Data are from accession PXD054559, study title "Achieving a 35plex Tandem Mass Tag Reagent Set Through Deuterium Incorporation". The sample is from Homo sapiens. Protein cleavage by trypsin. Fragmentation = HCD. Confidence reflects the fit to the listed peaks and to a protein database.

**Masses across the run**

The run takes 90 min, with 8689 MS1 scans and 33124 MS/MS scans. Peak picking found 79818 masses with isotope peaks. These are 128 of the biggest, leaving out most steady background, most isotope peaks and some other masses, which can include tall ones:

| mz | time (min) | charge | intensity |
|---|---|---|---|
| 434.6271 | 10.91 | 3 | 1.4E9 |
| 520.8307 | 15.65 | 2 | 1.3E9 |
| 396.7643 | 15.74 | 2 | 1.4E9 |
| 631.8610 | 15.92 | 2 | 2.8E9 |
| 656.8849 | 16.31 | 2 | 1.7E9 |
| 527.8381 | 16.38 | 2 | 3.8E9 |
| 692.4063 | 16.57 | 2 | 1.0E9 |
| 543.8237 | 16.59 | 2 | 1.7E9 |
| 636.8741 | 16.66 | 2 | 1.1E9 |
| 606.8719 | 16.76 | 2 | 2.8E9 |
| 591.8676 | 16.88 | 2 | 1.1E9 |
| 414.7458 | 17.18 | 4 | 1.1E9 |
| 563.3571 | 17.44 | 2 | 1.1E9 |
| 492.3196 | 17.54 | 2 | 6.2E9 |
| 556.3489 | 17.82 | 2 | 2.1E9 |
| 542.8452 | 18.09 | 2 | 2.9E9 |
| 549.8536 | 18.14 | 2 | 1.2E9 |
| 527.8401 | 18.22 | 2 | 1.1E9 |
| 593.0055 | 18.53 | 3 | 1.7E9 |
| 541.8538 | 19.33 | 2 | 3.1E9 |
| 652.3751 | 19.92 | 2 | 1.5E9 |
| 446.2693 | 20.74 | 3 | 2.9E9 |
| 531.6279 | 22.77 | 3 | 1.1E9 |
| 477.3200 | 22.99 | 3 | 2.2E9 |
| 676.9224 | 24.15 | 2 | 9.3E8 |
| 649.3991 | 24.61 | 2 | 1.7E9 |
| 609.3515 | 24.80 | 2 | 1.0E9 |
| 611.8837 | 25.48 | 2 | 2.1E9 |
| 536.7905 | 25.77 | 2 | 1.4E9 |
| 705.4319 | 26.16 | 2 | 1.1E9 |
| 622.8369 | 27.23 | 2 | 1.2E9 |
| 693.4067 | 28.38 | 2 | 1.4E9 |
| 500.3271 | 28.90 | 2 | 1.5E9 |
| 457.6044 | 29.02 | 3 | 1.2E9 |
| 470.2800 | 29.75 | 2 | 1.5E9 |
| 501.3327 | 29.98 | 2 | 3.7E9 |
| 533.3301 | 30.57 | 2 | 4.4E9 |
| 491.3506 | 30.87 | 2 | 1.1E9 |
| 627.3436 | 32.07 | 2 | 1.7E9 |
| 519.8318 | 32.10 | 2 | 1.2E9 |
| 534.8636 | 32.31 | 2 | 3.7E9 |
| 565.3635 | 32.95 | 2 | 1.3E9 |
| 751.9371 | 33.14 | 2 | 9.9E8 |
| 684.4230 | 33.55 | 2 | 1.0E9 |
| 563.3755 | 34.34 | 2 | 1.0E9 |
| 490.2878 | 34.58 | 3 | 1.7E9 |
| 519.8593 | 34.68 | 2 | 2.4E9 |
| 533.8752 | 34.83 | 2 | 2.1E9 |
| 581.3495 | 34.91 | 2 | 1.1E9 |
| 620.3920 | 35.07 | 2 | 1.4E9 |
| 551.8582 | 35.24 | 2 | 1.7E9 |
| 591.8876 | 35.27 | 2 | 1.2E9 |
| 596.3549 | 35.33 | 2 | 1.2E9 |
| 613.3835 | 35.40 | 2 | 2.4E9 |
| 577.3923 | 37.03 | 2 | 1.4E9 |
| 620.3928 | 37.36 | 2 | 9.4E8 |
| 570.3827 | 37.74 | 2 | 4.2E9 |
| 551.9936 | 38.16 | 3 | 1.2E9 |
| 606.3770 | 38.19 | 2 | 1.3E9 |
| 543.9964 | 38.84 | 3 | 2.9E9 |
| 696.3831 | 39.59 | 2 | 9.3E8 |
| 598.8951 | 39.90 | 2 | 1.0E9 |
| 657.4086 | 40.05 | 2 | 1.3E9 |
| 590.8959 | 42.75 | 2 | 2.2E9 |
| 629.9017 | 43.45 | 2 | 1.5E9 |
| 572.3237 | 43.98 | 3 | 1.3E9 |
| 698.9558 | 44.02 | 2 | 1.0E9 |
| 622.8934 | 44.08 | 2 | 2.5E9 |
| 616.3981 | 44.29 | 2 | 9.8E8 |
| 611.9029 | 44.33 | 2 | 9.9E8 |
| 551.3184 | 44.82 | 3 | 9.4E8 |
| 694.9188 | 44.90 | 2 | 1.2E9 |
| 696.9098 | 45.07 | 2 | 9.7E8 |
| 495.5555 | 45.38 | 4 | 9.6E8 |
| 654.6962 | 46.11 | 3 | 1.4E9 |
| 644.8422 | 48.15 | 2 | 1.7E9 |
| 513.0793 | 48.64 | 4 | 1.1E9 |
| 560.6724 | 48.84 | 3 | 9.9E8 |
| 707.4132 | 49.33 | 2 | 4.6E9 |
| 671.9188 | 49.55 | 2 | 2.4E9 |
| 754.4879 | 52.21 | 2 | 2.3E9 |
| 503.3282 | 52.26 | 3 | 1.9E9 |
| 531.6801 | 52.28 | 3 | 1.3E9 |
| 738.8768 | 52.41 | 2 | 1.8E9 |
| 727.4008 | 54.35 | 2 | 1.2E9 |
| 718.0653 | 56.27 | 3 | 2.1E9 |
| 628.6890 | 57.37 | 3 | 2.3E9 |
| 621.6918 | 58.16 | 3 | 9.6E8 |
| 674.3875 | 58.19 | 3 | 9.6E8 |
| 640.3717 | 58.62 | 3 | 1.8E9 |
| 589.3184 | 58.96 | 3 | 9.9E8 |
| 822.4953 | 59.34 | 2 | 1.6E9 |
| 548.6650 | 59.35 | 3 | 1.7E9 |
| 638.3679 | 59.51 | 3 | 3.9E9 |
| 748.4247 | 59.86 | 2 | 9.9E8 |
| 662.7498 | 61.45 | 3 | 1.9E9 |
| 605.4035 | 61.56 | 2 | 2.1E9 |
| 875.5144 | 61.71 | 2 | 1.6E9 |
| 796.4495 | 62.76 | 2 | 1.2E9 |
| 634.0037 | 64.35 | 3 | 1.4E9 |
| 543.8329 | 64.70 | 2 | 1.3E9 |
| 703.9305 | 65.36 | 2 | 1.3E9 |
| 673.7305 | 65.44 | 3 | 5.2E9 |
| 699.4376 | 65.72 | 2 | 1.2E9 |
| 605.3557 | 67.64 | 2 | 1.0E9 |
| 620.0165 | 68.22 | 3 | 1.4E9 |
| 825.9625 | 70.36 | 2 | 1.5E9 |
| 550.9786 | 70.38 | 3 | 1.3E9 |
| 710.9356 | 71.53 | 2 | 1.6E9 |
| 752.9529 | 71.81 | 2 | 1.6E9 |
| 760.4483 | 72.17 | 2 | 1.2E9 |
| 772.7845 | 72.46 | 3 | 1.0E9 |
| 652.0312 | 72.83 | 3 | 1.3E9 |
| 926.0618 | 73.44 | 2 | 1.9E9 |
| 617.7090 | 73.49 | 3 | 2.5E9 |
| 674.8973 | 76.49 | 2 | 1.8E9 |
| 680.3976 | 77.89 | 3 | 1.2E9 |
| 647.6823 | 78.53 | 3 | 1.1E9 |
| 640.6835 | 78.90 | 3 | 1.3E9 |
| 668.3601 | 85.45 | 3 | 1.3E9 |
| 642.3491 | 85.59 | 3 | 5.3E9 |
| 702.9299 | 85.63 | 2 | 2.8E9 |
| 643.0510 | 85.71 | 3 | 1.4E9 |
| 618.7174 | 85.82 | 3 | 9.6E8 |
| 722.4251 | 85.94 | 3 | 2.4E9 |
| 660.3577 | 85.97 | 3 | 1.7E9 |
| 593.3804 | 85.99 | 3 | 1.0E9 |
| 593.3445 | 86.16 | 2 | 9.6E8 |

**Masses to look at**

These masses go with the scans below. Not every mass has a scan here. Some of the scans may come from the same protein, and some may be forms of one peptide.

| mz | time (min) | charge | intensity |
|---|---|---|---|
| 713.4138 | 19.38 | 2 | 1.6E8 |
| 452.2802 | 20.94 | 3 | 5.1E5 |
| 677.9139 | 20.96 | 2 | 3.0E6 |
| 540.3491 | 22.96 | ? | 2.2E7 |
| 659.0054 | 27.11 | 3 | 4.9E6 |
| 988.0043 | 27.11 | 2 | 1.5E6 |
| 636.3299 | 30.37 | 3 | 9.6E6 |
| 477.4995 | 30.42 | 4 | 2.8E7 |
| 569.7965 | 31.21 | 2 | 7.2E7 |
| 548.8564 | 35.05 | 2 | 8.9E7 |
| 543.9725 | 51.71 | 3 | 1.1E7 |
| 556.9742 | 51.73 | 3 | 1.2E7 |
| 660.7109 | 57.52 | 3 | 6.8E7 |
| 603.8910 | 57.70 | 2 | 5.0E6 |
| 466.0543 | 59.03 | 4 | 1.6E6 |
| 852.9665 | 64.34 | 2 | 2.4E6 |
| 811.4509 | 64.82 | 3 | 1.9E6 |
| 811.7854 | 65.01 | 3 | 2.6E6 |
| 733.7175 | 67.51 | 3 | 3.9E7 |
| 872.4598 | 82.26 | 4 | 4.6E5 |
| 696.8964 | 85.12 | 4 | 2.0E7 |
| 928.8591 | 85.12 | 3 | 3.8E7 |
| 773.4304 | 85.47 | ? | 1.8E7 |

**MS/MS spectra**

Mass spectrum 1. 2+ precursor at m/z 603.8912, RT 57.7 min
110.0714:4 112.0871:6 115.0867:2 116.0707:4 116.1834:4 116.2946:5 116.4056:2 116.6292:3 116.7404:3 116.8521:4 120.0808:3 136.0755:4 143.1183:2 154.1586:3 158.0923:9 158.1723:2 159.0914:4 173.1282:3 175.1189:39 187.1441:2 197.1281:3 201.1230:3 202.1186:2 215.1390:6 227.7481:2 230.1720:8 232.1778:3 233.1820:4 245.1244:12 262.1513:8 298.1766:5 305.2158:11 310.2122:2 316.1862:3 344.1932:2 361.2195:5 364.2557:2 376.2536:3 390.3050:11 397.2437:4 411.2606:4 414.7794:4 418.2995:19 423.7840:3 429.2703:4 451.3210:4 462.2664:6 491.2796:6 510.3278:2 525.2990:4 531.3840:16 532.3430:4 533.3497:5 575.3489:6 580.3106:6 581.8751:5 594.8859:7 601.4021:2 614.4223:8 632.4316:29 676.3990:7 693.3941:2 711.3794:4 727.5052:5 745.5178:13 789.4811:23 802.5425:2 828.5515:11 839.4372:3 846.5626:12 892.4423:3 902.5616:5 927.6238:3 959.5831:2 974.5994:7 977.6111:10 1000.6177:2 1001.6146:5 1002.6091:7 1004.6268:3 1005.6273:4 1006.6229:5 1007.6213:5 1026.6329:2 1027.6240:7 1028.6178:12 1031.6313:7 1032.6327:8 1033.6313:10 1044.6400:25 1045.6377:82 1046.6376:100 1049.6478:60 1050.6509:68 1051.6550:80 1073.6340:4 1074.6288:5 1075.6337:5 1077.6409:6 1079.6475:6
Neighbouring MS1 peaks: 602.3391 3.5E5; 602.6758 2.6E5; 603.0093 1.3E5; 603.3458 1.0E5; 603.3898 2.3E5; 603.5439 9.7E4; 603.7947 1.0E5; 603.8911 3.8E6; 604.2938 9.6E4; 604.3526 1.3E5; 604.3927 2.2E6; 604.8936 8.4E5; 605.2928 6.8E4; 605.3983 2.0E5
Annotated peaks:
* 175.12 = y1 +R
* 262.15 = y2 +S
* 361.22 = y3 +V
* 462.27 = y4 +T
* 575.35 = y5 +I
* 676.40 = y6 +T
* 789.48 = y7 +L
* 418.30 = b1 +(tmtpro)-I
* 531.38 = b2 +L
* 632.43 = b3 +T
* 745.52 = b4 +I
* 846.56 = b5 +T
* 158.09 = y1-NH3
* 245.12 = y2-NH3
* 344.19 = y3-NH3
* 614.42 = b3-H2O
* 727.51 = b4-H2O
* 828.55 = b5-H2O
* 927.62 = b6-H2O
* 390.31 = a1
* 594.89 = prec-H2O²⁺
* 298.18 = internal TIT-H2O
* 316.19 = internal TIT
* 429.27 = internal LTIT
* 112.09 = Imm-R-NH3
* 305.22 = intact tag
Match: (tmtpro)-ILTITVSR
Match confidence: secure
From: PWWP domain-containing protein 2A (PWWP2A, Q96N64)

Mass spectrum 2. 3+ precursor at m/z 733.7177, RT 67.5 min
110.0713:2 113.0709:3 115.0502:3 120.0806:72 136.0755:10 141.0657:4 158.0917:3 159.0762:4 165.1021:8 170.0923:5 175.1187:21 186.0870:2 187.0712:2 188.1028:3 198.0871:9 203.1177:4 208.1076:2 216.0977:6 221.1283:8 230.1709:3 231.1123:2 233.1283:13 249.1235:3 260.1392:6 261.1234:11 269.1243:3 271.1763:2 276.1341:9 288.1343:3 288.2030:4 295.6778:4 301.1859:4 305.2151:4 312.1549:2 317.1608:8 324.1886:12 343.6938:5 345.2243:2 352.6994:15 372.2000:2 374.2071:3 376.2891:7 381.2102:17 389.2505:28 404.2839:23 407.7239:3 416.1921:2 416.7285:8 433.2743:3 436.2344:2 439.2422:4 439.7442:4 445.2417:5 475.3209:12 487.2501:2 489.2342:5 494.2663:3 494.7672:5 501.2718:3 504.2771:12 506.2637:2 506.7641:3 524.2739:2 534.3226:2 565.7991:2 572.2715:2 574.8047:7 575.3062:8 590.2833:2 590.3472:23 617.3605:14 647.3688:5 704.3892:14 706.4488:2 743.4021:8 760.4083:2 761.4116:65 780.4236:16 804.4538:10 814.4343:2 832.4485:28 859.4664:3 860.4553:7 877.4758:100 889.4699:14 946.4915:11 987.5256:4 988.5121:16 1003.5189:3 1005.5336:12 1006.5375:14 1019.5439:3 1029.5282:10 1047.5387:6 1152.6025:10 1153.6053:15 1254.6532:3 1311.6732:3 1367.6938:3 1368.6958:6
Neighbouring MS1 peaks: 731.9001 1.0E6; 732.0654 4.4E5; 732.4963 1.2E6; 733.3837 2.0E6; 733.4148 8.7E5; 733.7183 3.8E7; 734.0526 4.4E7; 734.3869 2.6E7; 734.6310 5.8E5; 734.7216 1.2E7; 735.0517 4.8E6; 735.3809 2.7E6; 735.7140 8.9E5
Annotated peaks:
* 175.12 = y1 +R
* 288.20 = y2 +L
* 389.25 = y3 +T
* 504.28 = y4 +D
* 617.36 = y5 +L
* 780.42 = y6 +Y
* 877.48 = y7 +P
* 439.24 = y7²⁺
* 1005.53 = y8 +Q
* 1152.60 = y9 +F
* 1367.69 = y12 +GGT
* 404.28 = b1 +(tmtpro)-V
* 475.32 = b2 +A
* 590.35 = b3 +D
* 647.37 = b4 +G
* 704.39 = b5 +G
* 761.41 = b6 +G
* 832.45 = b7 +A
* 889.47 = b8 +G
* 946.49 = b9 +G
* 1047.54 = b10 +T
* 158.09 = y1-NH3
* 271.18 = y2-NH3
* 487.25 = y4-NH3
* 859.47 = y7-H2O
* 860.46 = y7-NH3
* 987.53 = y8-H2O
* 988.51 = y8-NH3
* 494.27 = y8-H2O²⁺
* 743.40 = b6-H2O
* 814.43 = b7-H2O
* 1029.53 = b10-H2O
* 376.29 = a1
* 804.45 = a7
* 1019.54 = a10
* 115.05 = internal GG
* 141.07 = internal GT-H2O
* 159.08 = internal GT
* 186.09 = internal GGA
* 187.07 = internal AD
* 198.09 = internal GGT-H2O
* 216.10 = internal GGT
* 221.13 = internal TF-CO
* 231.11 = internal TF-H2O
* 233.13 = internal PY-CO
* 249.12 = internal TF
* 261.12 = internal PY
* 276.13 = internal FQ
* 374.21 = internal PYL
* 489.23 = internal PYLD
* 590.28 = internal PYLDT
* 120.08 = Imm-F
* 136.08 = Imm-Y
* 305.22 = intact tag
* 439.74 = y7²⁺ 13C
* 1006.54 = y8 13C
Match: (tmtpro)-VADGGGAGGTFQPYLDTLR
Match confidence: secure
From: Signal recognition particle receptor subunit beta (SRPRB, Q9Y5M8)

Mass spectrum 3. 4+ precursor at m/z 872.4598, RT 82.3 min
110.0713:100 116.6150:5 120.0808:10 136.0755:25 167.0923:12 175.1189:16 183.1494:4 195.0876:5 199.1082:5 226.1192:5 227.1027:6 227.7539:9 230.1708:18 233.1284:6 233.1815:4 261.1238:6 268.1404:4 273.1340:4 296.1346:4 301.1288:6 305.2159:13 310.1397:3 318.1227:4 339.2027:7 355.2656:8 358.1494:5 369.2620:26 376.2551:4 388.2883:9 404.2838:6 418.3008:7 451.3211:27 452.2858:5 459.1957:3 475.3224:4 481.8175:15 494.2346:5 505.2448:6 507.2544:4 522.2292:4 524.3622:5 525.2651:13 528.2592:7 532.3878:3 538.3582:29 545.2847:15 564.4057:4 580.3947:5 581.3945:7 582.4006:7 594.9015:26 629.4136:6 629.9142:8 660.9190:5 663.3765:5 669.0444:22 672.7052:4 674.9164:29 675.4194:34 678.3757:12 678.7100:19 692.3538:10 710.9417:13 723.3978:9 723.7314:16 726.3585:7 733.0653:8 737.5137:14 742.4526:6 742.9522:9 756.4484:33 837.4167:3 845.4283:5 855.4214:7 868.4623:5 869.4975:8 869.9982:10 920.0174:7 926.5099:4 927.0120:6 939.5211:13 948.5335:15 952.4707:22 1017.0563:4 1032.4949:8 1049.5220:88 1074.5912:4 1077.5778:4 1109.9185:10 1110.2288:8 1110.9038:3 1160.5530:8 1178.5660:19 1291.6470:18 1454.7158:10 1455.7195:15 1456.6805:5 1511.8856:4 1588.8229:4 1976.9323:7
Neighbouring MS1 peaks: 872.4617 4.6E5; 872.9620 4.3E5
Annotated peaks:
* 175.12 = y1 +R
* 545.28 = y4 +PLC(cam)
* 692.35 = y5 +F
* 855.42 = y6 +Y
* 952.47 = y7 +P
* 1049.52 = y8 +P
* 525.27 = y8²⁺
* 1178.57 = y9 +E
* 1291.65 = y10 +I
* 1454.72 = y11 +Y
* 737.51 = b1 +(tmtpro)-K(tmtpro)
* 369.26 = b1²⁺
* 481.82 = b3²⁺ +PQ
* 538.36 = b4²⁺ +I
* 594.90 = b5²⁺ +I
* 674.92 = b6²⁺ +C(cam)
* 1511.89 = b7 +Y
* 756.45 = b7²⁺
* 869.50 = b9²⁺ +PE
* 920.02 = b10²⁺ +T
* 948.53 = b11²⁺ +G
* 1017.06 = b12²⁺ +H
* 678.38 = b12³⁺
* 318.12 = y2-NH3
* 528.26 = y4-NH3
* 1032.49 = y8-NH3
* 1160.55 = y9-H2O
* 939.52 = b11-H2O²⁺
* 167.09 = internal GH-CO
* 195.09 = internal GH
* 199.11 = internal PE-CO
* 226.12 = internal PQ
* 227.10 = internal PE
* 233.13 = internal YP-CO
* 261.12 = internal YP
* 273.13 = internal HY-CO
* 296.13 = internal TGH
* 301.13 = internal HY
* 339.20 = internal PQI
* 358.15 = internal GHY
* 452.29 = internal PQII
* 459.20 = internal TGHY
* 505.24 = internal PPYF
* 522.23 = internal PETGH
* 110.07 = Imm-H
* 120.08 = Imm-F
* 136.08 = Imm-Y
* 305.22 = intact tag
* 675.42 = b6²⁺ 13C
* 678.71 = b12³⁺ 13C
* 870.00 = b9²⁺ 13C
* 1455.72 = y11 13C
Match: (tmtpro)-K(tmtpro)PQIIC(cam)YPETGHYIEPPYFPLC(cam)R
Match confidence: secure
From: Acyl-coenzyme A thioesterase 1 (ACOT1, Q86TX2) (or a close relative)

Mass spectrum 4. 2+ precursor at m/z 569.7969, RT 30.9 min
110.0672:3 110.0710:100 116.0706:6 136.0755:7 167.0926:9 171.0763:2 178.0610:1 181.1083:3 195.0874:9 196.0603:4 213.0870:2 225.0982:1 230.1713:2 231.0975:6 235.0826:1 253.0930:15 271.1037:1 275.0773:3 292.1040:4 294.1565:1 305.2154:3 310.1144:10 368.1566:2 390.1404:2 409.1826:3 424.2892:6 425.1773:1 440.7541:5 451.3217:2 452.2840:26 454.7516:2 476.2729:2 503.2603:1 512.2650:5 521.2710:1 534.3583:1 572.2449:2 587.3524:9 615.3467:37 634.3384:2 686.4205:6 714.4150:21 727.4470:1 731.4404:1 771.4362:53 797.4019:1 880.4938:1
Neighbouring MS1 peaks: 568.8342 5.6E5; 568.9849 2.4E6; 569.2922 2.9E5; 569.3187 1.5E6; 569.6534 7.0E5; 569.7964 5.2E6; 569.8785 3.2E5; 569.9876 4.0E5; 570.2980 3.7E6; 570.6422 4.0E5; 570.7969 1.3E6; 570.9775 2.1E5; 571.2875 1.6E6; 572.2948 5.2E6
Annotated peaks:
* 116.07 = y1 +P
* 231.10 = y2 +D
* 368.16 = y3 +H
* 425.18 = y4 +G
* 452.28 = b1 +(tmtpro)-F
* 615.35 = b2 +Y
* 714.42 = b3 +V
* 771.44 = b4 +G
* 454.75 = b5²⁺ +H
* 512.27 = b6²⁺ +D
* 213.09 = y2-H2O
* 503.26 = b6-H2O²⁺
* 424.29 = a1
* 587.35 = a2
* 686.42 = a3
* 167.09 = internal GH-CO
* 195.09 = internal GH
* 225.10 = internal HD-CO
* 253.09 = internal HD
* 294.16 = internal VGH
* 310.11 = internal GHD
* 409.18 = internal VGHD
* 110.07 = Imm-H
* 136.08 = Imm-Y
* 305.22 = intact tag
Match: (tmtpro)-FYVGHDP
Match confidence: secure
From: NADH dehydrogenase [ubiquinone] 1 alpha subcomplex subunit 6 (NDUFA6, P56556)

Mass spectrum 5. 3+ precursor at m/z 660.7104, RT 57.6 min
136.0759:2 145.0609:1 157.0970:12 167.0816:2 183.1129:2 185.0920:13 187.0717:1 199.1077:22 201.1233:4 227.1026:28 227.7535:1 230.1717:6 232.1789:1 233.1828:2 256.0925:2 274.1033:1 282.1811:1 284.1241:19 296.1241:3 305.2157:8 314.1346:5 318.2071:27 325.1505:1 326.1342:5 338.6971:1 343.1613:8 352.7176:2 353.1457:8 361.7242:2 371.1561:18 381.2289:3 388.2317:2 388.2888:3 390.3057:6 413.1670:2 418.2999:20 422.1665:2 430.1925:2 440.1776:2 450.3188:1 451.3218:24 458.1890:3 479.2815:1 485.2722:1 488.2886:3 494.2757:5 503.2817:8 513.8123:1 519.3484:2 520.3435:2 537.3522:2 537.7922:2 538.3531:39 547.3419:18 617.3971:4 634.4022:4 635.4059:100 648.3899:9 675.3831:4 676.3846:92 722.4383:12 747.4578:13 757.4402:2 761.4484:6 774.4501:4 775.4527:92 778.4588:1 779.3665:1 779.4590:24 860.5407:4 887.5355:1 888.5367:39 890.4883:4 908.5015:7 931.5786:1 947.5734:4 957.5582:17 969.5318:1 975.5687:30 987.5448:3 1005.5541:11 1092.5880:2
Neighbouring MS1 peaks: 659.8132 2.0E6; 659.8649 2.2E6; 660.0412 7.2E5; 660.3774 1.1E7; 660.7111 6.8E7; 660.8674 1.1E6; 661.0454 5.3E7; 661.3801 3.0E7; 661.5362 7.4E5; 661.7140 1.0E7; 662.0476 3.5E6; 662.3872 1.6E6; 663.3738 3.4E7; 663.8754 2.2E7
Annotated peaks:
* 451.32 = y1 +K(tmtpro)
* 538.35 = y2 +S
* 635.41 = y3 +P
* 318.21 = y3²⁺
* 722.44 = y4 +S
* 361.72 = y4²⁺
* 779.46 = y5 +G
* 908.50 = y6 +E
* 1005.55 = y7 +P
* 503.28 = y7²⁺
* 1092.59 = y8 +S
* 418.30 = b1 +(tmtpro)-I
* 547.34 = b2 +E
* 676.38 = b3 +E
* 775.45 = b4 +V
* 888.54 = b5 +L
* 975.57 = b6 +S
* 520.34 = y2-H2O
* 617.40 = y3-H2O
* 352.72 = y4-H2O²⁺
* 761.45 = y5-H2O
* 381.23 = y5-H2O²⁺
* 890.49 = y6-H2O
* 987.54 = y7-H2O
* 494.28 = y7-H2O²⁺
* 537.79 = y8-H2O²⁺
* 757.44 = b4-H2O
* 957.56 = b6-H2O
* 390.31 = a1
* 519.35 = a2
* 648.39 = a3
* 747.46 = a4
* 860.54 = a5
* 947.57 = a6
* 145.06 = internal GS
* 157.10 = internal SP-CO
* 167.08 = internal SP-H2O
* 183.11 = internal LS-H2O
* 185.09 = internal SP
* 187.07 = internal EG
* 199.11 = internal PE-CO
* 201.12 = internal LS
* 227.10 = internal PE
* 256.09 = internal EGS-H2O
* 274.10 = internal EGS
* 284.12 = internal PEG
* 296.12 = internal SPE-H2O
* 314.13 = internal SPE
* 371.16 = internal SPEG
* 305.22 = intact tag
Match: (tmtpro)-IEEVLSPEGSPSK(tmtpro)
Match confidence: secure
From: Gamma-adducin (ADD3, Q9UEY8)

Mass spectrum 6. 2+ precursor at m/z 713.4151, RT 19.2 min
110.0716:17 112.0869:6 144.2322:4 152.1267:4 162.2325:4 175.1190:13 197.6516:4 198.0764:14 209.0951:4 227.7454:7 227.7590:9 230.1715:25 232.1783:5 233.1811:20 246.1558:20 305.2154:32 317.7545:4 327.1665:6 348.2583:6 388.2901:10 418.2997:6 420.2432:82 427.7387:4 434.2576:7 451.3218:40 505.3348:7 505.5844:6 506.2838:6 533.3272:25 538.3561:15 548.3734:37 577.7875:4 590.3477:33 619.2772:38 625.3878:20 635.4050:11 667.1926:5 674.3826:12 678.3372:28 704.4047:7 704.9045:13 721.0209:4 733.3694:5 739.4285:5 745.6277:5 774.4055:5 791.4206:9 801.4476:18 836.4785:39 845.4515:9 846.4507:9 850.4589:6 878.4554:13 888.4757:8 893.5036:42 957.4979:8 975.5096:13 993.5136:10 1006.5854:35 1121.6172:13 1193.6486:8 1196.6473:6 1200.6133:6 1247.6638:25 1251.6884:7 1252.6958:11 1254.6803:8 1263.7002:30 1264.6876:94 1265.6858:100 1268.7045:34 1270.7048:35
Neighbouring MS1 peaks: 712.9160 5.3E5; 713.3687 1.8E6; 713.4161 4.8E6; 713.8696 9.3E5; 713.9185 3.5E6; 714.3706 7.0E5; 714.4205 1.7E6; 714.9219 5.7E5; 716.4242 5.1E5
Annotated peaks:
* 451.32 = y1 +K(tmtpro)
* 538.36 = y2 +S
* 625.39 = y3 +S
* 739.43 = y4 +N
* 836.48 = y5 +P
* 893.50 = y6 +G
* 1006.59 = y7 +L
* 420.24 = b1 +(tmtpro)-D
* 533.33 = b2 +L
* 590.35 = b3 +G
* 801.45 = b5 +PN
* 888.48 = b6 +S
* 975.51 = b7 +S
* 957.50 = b7-H2O
* 505.33 = a2
* 704.40 = prec-H2O²⁺
* 704.90 = prec-NH3²⁺
* 305.22 = intact tag
Match: (tmtpro)-DLGPNSSK(tmtpro)
Match confidence: secure
From: Calpain-1 catalytic subunit (CAPN1, P07384)

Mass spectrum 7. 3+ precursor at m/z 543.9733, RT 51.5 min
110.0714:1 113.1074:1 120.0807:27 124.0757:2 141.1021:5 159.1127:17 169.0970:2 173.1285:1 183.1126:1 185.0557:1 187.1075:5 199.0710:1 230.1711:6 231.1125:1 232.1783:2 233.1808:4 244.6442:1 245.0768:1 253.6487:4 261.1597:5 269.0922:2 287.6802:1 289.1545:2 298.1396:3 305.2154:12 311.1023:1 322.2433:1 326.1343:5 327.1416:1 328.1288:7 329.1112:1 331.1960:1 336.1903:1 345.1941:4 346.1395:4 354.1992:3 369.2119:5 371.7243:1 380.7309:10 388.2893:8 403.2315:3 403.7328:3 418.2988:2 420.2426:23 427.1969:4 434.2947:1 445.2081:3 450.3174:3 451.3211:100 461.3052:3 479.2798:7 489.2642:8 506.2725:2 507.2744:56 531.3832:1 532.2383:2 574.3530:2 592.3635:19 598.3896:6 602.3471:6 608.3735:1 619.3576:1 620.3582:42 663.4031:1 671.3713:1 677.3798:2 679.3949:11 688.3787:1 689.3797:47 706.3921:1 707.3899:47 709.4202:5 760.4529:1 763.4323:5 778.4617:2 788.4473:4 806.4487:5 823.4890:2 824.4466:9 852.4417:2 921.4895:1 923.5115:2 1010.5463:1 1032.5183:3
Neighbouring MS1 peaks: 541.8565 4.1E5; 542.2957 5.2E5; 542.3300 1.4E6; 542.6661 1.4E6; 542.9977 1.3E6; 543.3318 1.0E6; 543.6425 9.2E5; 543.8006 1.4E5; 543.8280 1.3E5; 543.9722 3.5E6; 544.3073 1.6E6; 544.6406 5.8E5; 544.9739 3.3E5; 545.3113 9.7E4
Annotated peaks:
* 451.32 = y1 +K(tmtpro)
* 598.39 = y2 +F
* 824.45 = y4 +N(-nh3)E
* 923.51 = y5 +V
* 1010.55 = y6 +S
* 420.24 = b1 +(tmtpro)-D
* 507.27 = b2 +S
* 620.36 = b3 +L
* 707.39 = b4 +S
* 1032.52 = b7 +VN(-nh3)E
* 434.29 = y1-NH3
* 709.42 = y3-H2O
* 489.26 = b2-H2O
* 602.35 = b3-H2O
* 689.38 = b4-H2O
* 788.45 = b5-H2O
* 479.28 = a2
* 592.36 = a3
* 679.39 = a4
* 159.11 = internal SV-CO
* 169.10 = internal SV-H2O
* 187.11 = internal SV
* 326.13 = internal VN(-nh3)E
* 120.08 = Imm-F
* 305.22 = intact tag
Match: (tmtpro)-DSLSVN(-nh3)EFK(tmtpro)
Match confidence: favoured
From: Protein S100-A13 (S100A13, Q99584), if the peptide is right

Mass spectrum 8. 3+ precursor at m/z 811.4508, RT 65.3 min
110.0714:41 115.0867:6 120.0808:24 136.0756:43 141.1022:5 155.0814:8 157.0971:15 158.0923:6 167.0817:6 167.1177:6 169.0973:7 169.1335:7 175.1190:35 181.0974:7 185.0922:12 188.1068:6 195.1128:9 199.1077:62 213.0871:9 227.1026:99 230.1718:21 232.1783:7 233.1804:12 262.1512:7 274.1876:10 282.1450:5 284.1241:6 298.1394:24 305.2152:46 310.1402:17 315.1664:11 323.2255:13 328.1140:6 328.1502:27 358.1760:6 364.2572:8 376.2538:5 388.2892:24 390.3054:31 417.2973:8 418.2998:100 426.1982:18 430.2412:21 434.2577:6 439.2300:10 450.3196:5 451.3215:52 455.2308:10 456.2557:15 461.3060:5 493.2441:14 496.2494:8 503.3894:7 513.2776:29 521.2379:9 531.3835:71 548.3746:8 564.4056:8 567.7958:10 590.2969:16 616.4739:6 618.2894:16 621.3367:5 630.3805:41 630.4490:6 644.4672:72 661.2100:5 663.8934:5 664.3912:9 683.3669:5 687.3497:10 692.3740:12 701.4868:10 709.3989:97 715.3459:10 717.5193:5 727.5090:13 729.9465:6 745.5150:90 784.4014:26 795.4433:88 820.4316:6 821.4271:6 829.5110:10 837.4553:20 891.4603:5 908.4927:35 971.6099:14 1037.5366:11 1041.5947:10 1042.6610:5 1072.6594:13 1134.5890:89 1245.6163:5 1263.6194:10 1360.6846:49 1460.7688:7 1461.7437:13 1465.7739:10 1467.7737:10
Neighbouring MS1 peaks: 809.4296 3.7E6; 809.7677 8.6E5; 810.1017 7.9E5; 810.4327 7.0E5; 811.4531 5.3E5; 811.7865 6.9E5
Annotated peaks:
* 175.12 = y1 +R
* 262.15 = y2 +S
* 456.26 = y4 +PP
* 513.28 = y5 +G
* 709.40 = y7 +PV
* 837.46 = y8 +Q
* 908.49 = y9 +A
* 1037.54 = y10 +E
* 1134.59 = y11 +P
* 567.80 = y11²⁺
* 1360.68 = y13 +PE
* 1461.74 = y14 +T
* 418.30 = b1 +(tmtpro)-L
* 531.38 = b2 +I
* 644.47 = b3 +I
* 745.52 = b4 +T
* 971.61 = b6 +PE
* 1072.66 = b7 +T
* 158.09 = y1-NH3
* 439.23 = y4-NH3
* 496.25 = y5-NH3
* 692.37 = y7-NH3
* 820.43 = y8-NH3
* 891.46 = y9-NH3
* 1245.62 = y12-H2O
* 727.51 = b4-H2O
* 390.31 = a1
* 503.39 = a2
* 616.47 = a3
* 717.52 = a4
* 155.08 = internal GP
* 157.10 = internal VG
* 167.08 = internal PS-H2O
* 167.12 = internal PP-CO
* 181.10 = internal TP-H2O
* 185.09 = internal PS
* 195.11 = internal PP
* 199.11 = internal TP
* 227.10 = internal PE
* 282.15 = internal PPS
* 298.14 = internal PEA
* 310.14 = internal TPE-H2O
* 328.15 = internal TPE
* 426.20 = internal PEAQ
* 305.22 = intact tag
Match: (tmtpro)-LIITPETPEPEAQPVGPPSR
Match confidence: secure
From: Inositol-trisphosphate 3-kinase C (ITPKC, Q96DU7)

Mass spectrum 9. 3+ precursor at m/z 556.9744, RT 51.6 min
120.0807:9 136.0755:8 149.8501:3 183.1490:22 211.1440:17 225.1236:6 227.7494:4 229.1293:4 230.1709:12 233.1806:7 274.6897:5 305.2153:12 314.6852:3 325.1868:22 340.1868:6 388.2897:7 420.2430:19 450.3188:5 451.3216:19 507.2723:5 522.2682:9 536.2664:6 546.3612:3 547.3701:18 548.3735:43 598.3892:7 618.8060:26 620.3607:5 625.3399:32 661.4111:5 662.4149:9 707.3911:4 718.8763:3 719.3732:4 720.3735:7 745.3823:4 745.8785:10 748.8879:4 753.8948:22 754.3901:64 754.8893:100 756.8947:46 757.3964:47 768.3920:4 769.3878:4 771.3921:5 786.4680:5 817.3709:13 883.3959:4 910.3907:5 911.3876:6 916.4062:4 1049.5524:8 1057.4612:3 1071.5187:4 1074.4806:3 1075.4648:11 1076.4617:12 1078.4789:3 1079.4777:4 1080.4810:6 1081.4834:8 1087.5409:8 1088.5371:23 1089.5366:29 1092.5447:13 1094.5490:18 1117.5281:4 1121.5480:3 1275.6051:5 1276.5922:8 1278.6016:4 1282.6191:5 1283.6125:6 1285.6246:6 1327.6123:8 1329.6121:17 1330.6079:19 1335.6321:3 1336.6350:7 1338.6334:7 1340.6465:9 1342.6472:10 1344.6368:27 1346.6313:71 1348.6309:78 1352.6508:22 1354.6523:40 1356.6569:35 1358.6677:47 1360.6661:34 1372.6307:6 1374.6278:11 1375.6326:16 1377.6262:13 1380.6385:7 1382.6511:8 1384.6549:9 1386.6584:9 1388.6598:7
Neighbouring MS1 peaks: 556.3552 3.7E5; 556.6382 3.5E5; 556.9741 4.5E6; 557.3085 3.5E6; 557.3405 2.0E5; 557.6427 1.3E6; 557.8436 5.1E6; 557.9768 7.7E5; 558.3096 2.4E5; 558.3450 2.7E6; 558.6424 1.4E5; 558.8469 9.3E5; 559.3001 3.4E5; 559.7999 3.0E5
Annotated peaks:
* 451.32 = y1 +K(tmtpro)
* 598.39 = y2 +F
* 1049.55 = y6
* 625.34 = y8²⁺ +SL
* 420.24 = b1 +(tmtpro)-D
* 507.27 = b2 +S
* 620.36 = b3 +L
* 707.39 = b4 +S
* 1071.52 = b7 +VNE(na)
* 120.08 = Imm-F
* 305.22 = intact tag
Match: (tmtpro)-DSLSVNEFK(tmtpro) plus a sodium ion in place of a proton (+21.982 Da), site not determined
Match confidence: uncertain
From: Protein S100-A13 (S100A13, Q99584), if the peptide is right

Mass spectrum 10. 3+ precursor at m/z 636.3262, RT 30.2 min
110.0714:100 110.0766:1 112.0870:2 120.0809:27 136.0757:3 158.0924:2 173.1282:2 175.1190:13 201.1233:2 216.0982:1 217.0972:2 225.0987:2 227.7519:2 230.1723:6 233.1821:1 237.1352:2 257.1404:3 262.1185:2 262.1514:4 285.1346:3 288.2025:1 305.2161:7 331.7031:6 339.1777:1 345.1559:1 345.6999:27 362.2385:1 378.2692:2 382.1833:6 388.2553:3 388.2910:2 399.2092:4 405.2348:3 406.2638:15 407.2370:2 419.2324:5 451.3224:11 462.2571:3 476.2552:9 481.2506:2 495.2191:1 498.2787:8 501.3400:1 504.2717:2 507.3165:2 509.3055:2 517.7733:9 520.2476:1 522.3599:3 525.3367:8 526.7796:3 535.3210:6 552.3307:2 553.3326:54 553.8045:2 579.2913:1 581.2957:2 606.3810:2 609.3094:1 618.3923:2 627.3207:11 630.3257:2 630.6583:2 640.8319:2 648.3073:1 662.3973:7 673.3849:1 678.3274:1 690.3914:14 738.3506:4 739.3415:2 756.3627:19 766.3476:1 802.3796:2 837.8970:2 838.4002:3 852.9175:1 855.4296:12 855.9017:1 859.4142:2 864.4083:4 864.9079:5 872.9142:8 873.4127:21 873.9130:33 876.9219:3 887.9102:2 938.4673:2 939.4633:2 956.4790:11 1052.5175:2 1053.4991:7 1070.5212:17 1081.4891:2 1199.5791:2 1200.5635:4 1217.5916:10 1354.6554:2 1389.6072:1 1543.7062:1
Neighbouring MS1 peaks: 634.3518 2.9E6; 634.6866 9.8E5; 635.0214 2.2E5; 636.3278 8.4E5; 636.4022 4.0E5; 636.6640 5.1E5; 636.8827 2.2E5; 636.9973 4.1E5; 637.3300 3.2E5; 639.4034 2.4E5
Annotated peaks:
* 175.12 = y1 +R
* 262.15 = y2 +S
* 399.21 = y3 +H
* 498.28 = y4 +V
* 627.32 = y5 +E
* 756.36 = y6 +E
* 855.43 = y7 +V
* 956.48 = y8 +T
* 1070.52 = y9 +N
* 1217.59 = y10 +F
* 1354.66 = y11 +H
* 406.26 = b1 +(tmtpro)-T
* 553.33 = b2 +F
* 690.39 = b3 +H
* 345.70 = b3²⁺
* 419.23 = b4²⁺ +F
* 476.26 = b5²⁺ +N
* 526.78 = b6²⁺ +T
* 640.83 = b8²⁺ +VE
* 158.09 = y1-NH3
* 382.18 = y3-NH3
* 481.25 = y4-NH3
* 738.35 = y6-H2O
* 739.34 = y6-NH3
* 838.40 = y7-NH3
* 938.47 = y8-H2O
* 939.46 = y8-NH3
* 1052.52 = y9-H2O
* 1053.50 = y9-NH3
* 1199.58 = y10-H2O
* 1200.56 = y10-NH3
* 535.32 = b2-H2O
* 517.77 = b6-H2O²⁺
* 378.27 = a1
* 525.34 = a2
* 662.40 = a3
* 630.33 = prec-H2O³⁺
* 630.66 = prec-NH3³⁺
* 173.13 = internal TV-CO
* 201.12 = internal TV
* 216.10 = internal NT
* 225.10 = internal HS
* 237.14 = internal VH
* 257.14 = internal FH-CO
* 262.12 = internal FN
* 285.13 = internal FH
* 495.22 = internal EEVH
* 110.07 = Imm-H
* 112.09 = Imm-R-NH3
* 120.08 = Imm-F
* 305.22 = intact tag
Match: (tmtpro)-TFHFNTVEEVHSR
Match confidence: probable
From: Leukocyte elastase inhibitor (SERPINB1, P30740)

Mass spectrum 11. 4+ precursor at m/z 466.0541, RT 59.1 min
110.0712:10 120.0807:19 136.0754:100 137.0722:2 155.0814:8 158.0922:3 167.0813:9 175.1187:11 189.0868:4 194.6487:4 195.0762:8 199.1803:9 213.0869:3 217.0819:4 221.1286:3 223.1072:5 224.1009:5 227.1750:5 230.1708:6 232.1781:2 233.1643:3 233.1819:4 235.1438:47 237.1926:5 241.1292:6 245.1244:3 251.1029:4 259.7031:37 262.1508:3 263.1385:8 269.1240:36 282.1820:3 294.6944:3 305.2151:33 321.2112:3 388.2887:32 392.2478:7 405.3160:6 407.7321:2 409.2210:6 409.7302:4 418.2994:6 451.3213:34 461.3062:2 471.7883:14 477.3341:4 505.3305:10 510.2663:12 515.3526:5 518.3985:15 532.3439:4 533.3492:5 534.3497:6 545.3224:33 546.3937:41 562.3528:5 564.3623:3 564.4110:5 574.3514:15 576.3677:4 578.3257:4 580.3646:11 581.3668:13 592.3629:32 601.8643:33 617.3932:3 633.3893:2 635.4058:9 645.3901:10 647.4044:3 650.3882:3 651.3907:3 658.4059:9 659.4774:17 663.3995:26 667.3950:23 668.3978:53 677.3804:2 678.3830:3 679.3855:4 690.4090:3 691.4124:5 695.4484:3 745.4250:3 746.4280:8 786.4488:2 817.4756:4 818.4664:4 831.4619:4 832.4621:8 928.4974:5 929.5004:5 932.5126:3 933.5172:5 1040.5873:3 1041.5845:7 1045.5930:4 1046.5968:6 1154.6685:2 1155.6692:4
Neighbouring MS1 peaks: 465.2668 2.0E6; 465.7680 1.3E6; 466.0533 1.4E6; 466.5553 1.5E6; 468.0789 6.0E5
Annotated peaks:
* 175.12 = y1 +R
* 262.15 = y2 +S
* 409.22 = y3 +F
* 510.27 = y4 +T
* 471.79 = y5²⁺ +K(tmtpro)
* 545.32 = y6²⁺ +F
* 601.86 = y7²⁺ +L
* 658.41 = y8²⁺ +L
* 546.39 = b2 +K(tmtpro)L
* 659.48 = b3 +L
* 158.09 = y1-NH3
* 245.12 = y2-NH3
* 405.32 = a1
* 518.40 = a2
* 120.08 = Imm-F
* 305.22 = intact tag
Match: K(tmtpro)LLLFK(tmtpro)TFSR
Match confidence: secure
From: Heterogeneous nuclear ribonucleoprotein U-like protein 2 (HNRNPUL2, Q1KMD3)

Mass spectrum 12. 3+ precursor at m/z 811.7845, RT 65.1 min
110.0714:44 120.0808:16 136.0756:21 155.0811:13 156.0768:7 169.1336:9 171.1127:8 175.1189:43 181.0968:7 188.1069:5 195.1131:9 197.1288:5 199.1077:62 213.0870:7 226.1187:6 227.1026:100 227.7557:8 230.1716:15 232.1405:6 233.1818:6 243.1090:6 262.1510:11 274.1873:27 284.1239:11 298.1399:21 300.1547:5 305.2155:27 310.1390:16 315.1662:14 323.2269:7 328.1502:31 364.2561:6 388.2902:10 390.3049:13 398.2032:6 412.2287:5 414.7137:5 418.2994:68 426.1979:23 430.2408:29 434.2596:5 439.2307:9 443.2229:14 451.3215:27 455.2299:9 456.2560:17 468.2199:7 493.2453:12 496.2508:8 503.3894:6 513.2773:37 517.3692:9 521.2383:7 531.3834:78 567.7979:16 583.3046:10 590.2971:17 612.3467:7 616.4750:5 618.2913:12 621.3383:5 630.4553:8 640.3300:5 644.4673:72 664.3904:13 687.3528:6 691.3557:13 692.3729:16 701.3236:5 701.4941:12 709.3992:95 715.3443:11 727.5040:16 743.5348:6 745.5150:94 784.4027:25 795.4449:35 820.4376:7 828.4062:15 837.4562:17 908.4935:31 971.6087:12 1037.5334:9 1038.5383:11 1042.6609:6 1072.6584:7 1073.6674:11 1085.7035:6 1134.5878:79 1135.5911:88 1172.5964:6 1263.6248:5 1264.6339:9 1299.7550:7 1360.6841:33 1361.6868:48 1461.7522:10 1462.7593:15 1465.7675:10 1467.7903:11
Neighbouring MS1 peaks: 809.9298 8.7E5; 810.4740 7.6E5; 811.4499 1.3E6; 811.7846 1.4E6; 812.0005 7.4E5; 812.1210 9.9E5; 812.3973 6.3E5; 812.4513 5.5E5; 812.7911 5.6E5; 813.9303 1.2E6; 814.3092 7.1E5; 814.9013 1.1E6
Annotated peaks:
* 175.12 = y1 +R
* 262.15 = y2 +S
* 456.26 = y4 +PP
* 513.28 = y5 +G
* 612.35 = y6 +V
* 709.40 = y7 +P
* 837.46 = y8 +Q
* 908.49 = y9 +A
* 1037.53 = y10 +E
* 1134.59 = y11 +P
* 567.80 = y11²⁺
* 1263.62 = y12 +E
* 1360.68 = y13 +P
* 418.30 = b1 +(tmtpro)-L
* 531.38 = b2 +I
* 644.47 = b3 +I
* 745.52 = b4 +T
* 971.61 = b6 +PE
* 1072.66 = b7 +T
* 439.23 = y4-NH3
* 496.25 = y5-NH3
* 692.37 = y7-NH3
* 820.44 = y8-NH3
* 727.50 = b4-H2O
* 390.30 = a1
* 503.39 = a2
* 616.48 = a3
* 155.08 = internal GP
* 169.13 = internal PV-CO
* 171.11 = internal TP-CO
* 181.10 = internal TP-H2O
* 195.11 = internal PP
* 197.13 = internal PV
* 199.11 = internal TP
* 226.12 = internal QP
* 227.10 = internal PE
* 298.14 = internal PEA
* 310.14 = internal TPE-H2O
* 328.15 = internal TPE
* 426.20 = internal PEAQ
* 305.22 = intact tag
* 1038.54 = y10 13C
* 1073.67 = b7 13C
* 1135.59 = y11 13C
* 1264.63 = y12 13C
* 1361.69 = y13 13C
Match: (tmtpro)-LIITPETPEPEAQPVGPPSR selected as M+1
Match confidence: secure
From: Inositol-trisphosphate 3-kinase C (ITPKC, Q96DU7)

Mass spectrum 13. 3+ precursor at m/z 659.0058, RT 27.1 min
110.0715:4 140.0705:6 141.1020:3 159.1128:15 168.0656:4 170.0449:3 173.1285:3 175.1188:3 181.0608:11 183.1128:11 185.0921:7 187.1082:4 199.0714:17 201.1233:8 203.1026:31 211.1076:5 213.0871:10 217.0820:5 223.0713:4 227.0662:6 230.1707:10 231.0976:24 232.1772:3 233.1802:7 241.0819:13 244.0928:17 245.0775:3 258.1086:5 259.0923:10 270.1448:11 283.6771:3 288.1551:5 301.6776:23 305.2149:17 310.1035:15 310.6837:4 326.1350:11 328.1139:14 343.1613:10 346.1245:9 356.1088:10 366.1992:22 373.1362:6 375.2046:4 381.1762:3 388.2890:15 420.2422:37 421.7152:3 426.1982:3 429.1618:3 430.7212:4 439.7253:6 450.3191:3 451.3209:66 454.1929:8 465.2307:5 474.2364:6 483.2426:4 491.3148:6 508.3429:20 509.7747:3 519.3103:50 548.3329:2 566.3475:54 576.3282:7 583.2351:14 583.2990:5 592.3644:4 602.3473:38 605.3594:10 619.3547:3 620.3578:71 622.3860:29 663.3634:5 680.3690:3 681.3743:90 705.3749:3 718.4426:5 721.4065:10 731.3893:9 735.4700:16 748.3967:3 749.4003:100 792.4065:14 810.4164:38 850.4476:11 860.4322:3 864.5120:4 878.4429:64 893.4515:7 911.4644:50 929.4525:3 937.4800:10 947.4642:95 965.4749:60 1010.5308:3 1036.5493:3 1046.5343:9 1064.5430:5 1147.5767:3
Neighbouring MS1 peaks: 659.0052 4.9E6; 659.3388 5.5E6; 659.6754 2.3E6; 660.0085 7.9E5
Annotated peaks:
* 451.32 = y1 +K(tmtpro)
* 566.35 = y2 +D
* 283.68 = y2²⁺
* 681.37 = y3 +D
* 810.42 = y4 +E
* 911.46 = y5 +T
* 1010.53 = y6 +V
* 420.24 = b1 +(tmtpro)-D
* 519.31 = b2 +V
* 620.36 = b3 +T
* 749.40 = b4 +E
* 878.44 = b5 +E
* 965.47 = b6 +S
* 1064.54 = b7 +V
* 548.33 = y2-H2O
* 663.36 = y3-H2O
* 792.41 = y4-H2O
* 893.45 = y5-H2O
* 602.35 = b3-H2O
* 731.39 = b4-H2O
* 860.43 = b5-H2O
* 947.46 = b6-H2O
* 1046.53 = b7-H2O
* 1147.58 = b8-H2O
* 491.31 = a2
* 592.36 = a3
* 721.41 = a4
* 850.45 = a5
* 937.48 = a6
* 1036.55 = a7
* 159.11 = internal SV-CO
* 173.13 = internal VT-CO
* 183.11 = internal VT-H2O
* 187.11 = internal SV
* 199.07 = internal ES-H2O
* 201.12 = internal VT
* 203.10 = internal TE-CO
* 213.09 = internal TE-H2O
* 217.08 = internal ES
* 227.07 = internal ED-H2O
* 231.10 = internal TE
* 241.08 = internal EE-H2O
* 245.08 = internal ED
* 259.09 = internal EE
* 270.14 = internal SVT-H2O
* 288.16 = internal SVT
* 328.11 = internal EES-H2O
* 346.12 = internal EES
* 305.21 = intact tag
Match: (tmtpro)-DVTEESVTEDDK(tmtpro)
Match confidence: secure
From: Overexpressed in colon carcinoma 1 protein (OCC1, Q8TAD7)

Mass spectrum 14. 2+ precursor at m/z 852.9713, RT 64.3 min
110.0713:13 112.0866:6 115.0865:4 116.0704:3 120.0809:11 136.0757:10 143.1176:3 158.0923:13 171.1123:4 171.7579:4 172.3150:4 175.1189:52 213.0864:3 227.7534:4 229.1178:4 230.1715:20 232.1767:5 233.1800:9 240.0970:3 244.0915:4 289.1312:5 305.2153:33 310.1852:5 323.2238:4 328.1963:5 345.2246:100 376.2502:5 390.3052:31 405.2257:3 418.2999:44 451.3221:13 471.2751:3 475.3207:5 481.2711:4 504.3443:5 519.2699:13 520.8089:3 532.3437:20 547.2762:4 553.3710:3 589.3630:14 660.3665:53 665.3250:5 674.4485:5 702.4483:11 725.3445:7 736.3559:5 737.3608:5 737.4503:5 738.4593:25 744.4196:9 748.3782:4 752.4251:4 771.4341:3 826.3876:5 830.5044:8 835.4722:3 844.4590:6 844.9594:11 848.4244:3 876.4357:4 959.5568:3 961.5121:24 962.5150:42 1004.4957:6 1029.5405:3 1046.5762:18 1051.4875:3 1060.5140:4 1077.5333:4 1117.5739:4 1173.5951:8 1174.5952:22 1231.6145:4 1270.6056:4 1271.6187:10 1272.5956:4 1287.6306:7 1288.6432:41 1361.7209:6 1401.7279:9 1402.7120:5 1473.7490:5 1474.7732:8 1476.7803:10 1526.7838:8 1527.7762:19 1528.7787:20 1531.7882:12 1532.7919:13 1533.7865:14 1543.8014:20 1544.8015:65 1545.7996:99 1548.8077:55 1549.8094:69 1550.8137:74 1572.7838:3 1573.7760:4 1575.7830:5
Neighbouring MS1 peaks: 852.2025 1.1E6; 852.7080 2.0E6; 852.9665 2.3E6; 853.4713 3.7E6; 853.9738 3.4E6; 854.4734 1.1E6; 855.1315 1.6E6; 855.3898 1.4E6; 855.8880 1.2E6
Annotated peaks:
* 175.12 = y1 +R
* 405.23 = y3 +VM
* 519.27 = y4 +N
* 848.42 = y7 +TVE
* 961.51 = y8 +L
* 1173.60 = y10 +PD
* 1287.63 = y11 +N
* 418.30 = b1 +(tmtpro)-I
* 532.34 = b2 +N
* 744.42 = b4 +PD
* 158.09 = y1-NH3
* 289.13 = y2-NH3
* 1270.61 = y11-NH3
* 390.31 = a1
* 504.34 = a2
* 844.46 = prec-NH3²⁺
* 112.09 = Imm-R-NH3
* 305.22 = intact tag
* 844.96 = prec-NH3²⁺ 13C
Match: (tmtpro)-INPDLTVENVMR
Match confidence: secure
From: Storkhead-box protein 2 (STOX2, Q9P2F5)

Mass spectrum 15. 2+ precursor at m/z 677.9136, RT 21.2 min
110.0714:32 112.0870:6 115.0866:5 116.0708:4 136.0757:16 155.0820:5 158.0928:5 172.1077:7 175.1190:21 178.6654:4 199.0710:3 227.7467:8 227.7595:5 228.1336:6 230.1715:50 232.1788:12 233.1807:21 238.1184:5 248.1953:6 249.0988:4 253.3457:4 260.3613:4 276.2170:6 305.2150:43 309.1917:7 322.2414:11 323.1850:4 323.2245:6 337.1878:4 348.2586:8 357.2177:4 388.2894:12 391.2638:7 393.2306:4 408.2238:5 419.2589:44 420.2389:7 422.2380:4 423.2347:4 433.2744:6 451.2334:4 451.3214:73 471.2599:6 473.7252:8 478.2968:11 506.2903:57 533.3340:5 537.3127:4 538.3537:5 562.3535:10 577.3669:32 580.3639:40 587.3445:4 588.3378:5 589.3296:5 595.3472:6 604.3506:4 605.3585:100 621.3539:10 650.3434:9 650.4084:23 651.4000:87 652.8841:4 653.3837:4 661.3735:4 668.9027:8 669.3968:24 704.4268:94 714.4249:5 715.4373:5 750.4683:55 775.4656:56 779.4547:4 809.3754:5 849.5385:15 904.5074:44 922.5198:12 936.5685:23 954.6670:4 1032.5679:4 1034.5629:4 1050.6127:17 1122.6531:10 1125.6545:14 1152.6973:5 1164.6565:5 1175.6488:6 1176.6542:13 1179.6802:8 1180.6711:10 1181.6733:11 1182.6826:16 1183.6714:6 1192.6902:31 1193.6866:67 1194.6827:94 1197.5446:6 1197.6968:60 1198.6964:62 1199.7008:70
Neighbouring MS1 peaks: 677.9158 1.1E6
Annotated peaks:
* 451.32 = y1 +K(tmtpro)
* 580.36 = y2 +E
* 651.40 = y3 +A
* 750.47 = y4 +V
* 849.54 = y5 +V
* 936.57 = y6 +S
* 419.26 = b1 +(tmtpro)-N
* 506.29 = b2 +S
* 605.36 = b3 +V
* 704.43 = b4 +V
* 775.47 = b5 +A
* 904.51 = b6 +E
* 562.35 = y2-H2O
* 587.34 = b3-H2O
* 588.34 = b3-NH3
* 391.26 = a1
* 478.30 = a2
* 577.37 = a3
* 668.90 = prec-H2O²⁺
* 669.40 = prec-NH3²⁺
* 305.22 = intact tag
Match: (tmtpro)-NSVVAEK(tmtpro)
Match confidence: secure
From: PWWP domain-containing protein 2A (PWWP2A, Q96N64)

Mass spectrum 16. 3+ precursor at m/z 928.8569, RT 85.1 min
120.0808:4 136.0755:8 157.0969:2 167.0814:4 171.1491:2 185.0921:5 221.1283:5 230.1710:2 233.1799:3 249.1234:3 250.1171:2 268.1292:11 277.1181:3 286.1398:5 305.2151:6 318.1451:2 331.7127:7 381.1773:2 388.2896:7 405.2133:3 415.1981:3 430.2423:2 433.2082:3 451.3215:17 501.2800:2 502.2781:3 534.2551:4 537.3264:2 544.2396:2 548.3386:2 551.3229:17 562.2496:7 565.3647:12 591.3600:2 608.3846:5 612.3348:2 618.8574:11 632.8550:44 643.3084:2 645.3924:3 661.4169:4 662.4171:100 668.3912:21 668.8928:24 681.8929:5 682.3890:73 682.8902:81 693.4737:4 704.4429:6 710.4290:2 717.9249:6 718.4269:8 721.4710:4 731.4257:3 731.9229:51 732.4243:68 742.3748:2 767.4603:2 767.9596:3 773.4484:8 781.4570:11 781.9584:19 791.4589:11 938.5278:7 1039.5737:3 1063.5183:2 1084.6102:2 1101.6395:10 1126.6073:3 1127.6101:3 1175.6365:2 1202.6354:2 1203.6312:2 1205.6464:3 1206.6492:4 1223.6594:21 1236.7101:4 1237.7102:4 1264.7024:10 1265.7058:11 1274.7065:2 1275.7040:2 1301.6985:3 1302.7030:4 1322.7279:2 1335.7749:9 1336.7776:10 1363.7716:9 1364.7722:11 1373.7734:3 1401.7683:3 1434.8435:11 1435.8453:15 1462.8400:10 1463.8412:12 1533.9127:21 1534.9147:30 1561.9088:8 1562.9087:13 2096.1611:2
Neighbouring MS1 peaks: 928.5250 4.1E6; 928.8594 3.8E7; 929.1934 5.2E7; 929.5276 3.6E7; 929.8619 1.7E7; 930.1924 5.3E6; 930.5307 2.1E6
Annotated peaks:
* 451.32 = y1 +K(tmtpro)
* 565.36 = y2 +N
* 662.42 = y3 +P
* 331.71 = y3²⁺
* 791.46 = y4 +E
* 938.53 = y5 +F
* 1039.57 = y6 +T
* 1126.61 = y7 +S
* 1223.66 = y8 +P
* 612.33 = y8²⁺
* 1322.73 = y9 +V
* 608.38 = b2 +(tmtpro)-FR
* 721.47 = b3 +L
* 1101.64 = b7
* 551.32 = b7²⁺
* 1264.70 = b8 +Y
* 632.86 = b8²⁺
* 1363.77 = b9 +V
* 682.39 = b9²⁺
* 1462.84 = b10 +V
* 731.92 = b10²⁺
* 1561.91 = b11 +V
* 781.46 = b11²⁺
* 548.34 = y2-NH3
* 645.39 = y3-NH3
* 773.45 = y4-H2O
* 1205.65 = y8-H2O
* 591.36 = b2-NH3
* 704.44 = b3-NH3
* 1084.61 = b7-NH3
* 693.47 = a3
* 1236.71 = a8
* 1335.77 = a9
* 1434.84 = a10
* 1533.91 = a11
* 157.10 = internal PS-CO
* 167.08 = internal PS-H2O
* 185.09 = internal PS
* 221.13 = internal TF-CO
* 249.12 = internal TF
* 268.13 = internal PST-H2O
* 277.12 = internal FE
* 286.14 = internal PST
* 381.18 = internal PPGE
* 433.21 = internal PSTF
* 544.24 = internal PPGEY
* 562.25 = internal PSTFE
* 643.31 = internal PPGEYV
* 120.08 = Imm-F
* 136.08 = Imm-Y
* 305.22 = intact tag
* 682.89 = b9²⁺ 13C
* 732.42 = b10²⁺ 13C
* 781.96 = b11²⁺ 13C
* 1127.61 = y7 13C
* 1206.65 = y8-H2O 13C
* 1237.71 = a8 13C
* 1265.71 = b8 13C
* 1336.78 = a9 13C
* 1364.77 = b9 13C
* 1435.85 = a10 13C
* 1463.84 = b10 13C
* 1534.91 = a11 13C
* 1562.91 = b11 13C
Match: (tmtpro)-FRLPPGEYVVVPSTFEPNK(tmtpro)
Match confidence: secure
From: Calpain-1 catalytic subunit (CAPN1, P07384)

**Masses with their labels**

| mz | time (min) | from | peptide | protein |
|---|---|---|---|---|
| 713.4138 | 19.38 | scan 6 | (tmtpro)-DLGPNSSK(tmtpro) | CAPN1 |
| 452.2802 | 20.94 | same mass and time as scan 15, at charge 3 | (tmtpro)-NSVVAEK(tmtpro) | PWWP2A |
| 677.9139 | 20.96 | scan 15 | (tmtpro)-NSVVAEK(tmtpro) | PWWP2A |
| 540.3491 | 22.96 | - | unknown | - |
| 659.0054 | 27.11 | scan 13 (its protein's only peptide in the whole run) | (tmtpro)-DVTEESVTEDDK(tmtpro) | OCC1 (rests on one peptide) |
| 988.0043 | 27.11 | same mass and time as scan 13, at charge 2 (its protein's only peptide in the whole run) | (tmtpro)-DVTEESVTEDDK(tmtpro) | OCC1 (rests on one peptide) |
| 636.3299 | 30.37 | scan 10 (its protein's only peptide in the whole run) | (tmtpro)-TFHFNTVEEVHSR | SERPINB1 (rests on one peptide) |
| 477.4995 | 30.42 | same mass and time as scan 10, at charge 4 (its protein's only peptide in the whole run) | (tmtpro)-TFHFNTVEEVHSR | SERPINB1 (rests on one peptide) |
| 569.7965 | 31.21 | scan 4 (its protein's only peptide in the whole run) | (tmtpro)-FYVGHDP | NDUFA6 (rests on one peptide) |
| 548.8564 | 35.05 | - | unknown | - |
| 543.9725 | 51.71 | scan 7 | (tmtpro)-DSLSVN(-nh3)EFK(tmtpro) (uncertain) | S100A13, if the peptide is right |
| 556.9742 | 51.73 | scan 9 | (tmtpro)-DSLSVNEFK(tmtpro) plus a sodium ion in place of a proton (+21.982 Da), site not determined (only a guess) | S100A13, if the peptide is right |
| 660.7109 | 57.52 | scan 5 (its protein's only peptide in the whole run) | (tmtpro)-IEEVLSPEGSPSK(tmtpro) | ADD3 (rests on one peptide) |
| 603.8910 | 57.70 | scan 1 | (tmtpro)-ILTITVSR | PWWP2A |
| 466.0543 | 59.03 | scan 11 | K(tmtpro)LLLFK(tmtpro)TFSR | HNRNPUL2 |
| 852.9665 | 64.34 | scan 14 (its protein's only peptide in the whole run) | (tmtpro)-INPDLTVENVMR | STOX2 (rests on one peptide) |
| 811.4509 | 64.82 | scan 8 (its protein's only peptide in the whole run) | (tmtpro)-LIITPETPEPEAQPVGPPSR | ITPKC (rests on one peptide) |
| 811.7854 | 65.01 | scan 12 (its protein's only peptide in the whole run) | (tmtpro)-LIITPETPEPEAQPVGPPSR selected as M+1 | ITPKC (rests on one peptide) |
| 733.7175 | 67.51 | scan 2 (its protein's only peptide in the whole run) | (tmtpro)-VADGGGAGGTFQPYLDTLR | SRPRB (rests on one peptide) |
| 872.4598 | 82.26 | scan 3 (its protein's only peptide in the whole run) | (tmtpro)-K(tmtpro)PQIIC(cam)YPETGHYIEPPYFPLC(cam)R | ACOT1 (or a close relative) (rests on one peptide) |
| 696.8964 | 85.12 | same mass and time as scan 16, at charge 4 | (tmtpro)-FRLPPGEYVVVPSTFEPNK(tmtpro) | CAPN1 |
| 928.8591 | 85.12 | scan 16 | (tmtpro)-FRLPPGEYVVVPSTFEPNK(tmtpro) | CAPN1 |
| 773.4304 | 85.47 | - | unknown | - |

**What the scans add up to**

- Scans 1 and 15: 2 peptides of PWWP domain-containing protein 2A (PWWP2A, Q96N64). These scans cover residues 327-333 and 673-680 of its 755 residues.
- Scans 6 and 16: 2 peptides of Calpain-1 catalytic subunit (CAPN1, P07384). These scans cover residues 72-79 and 487-505 of its 714 residues.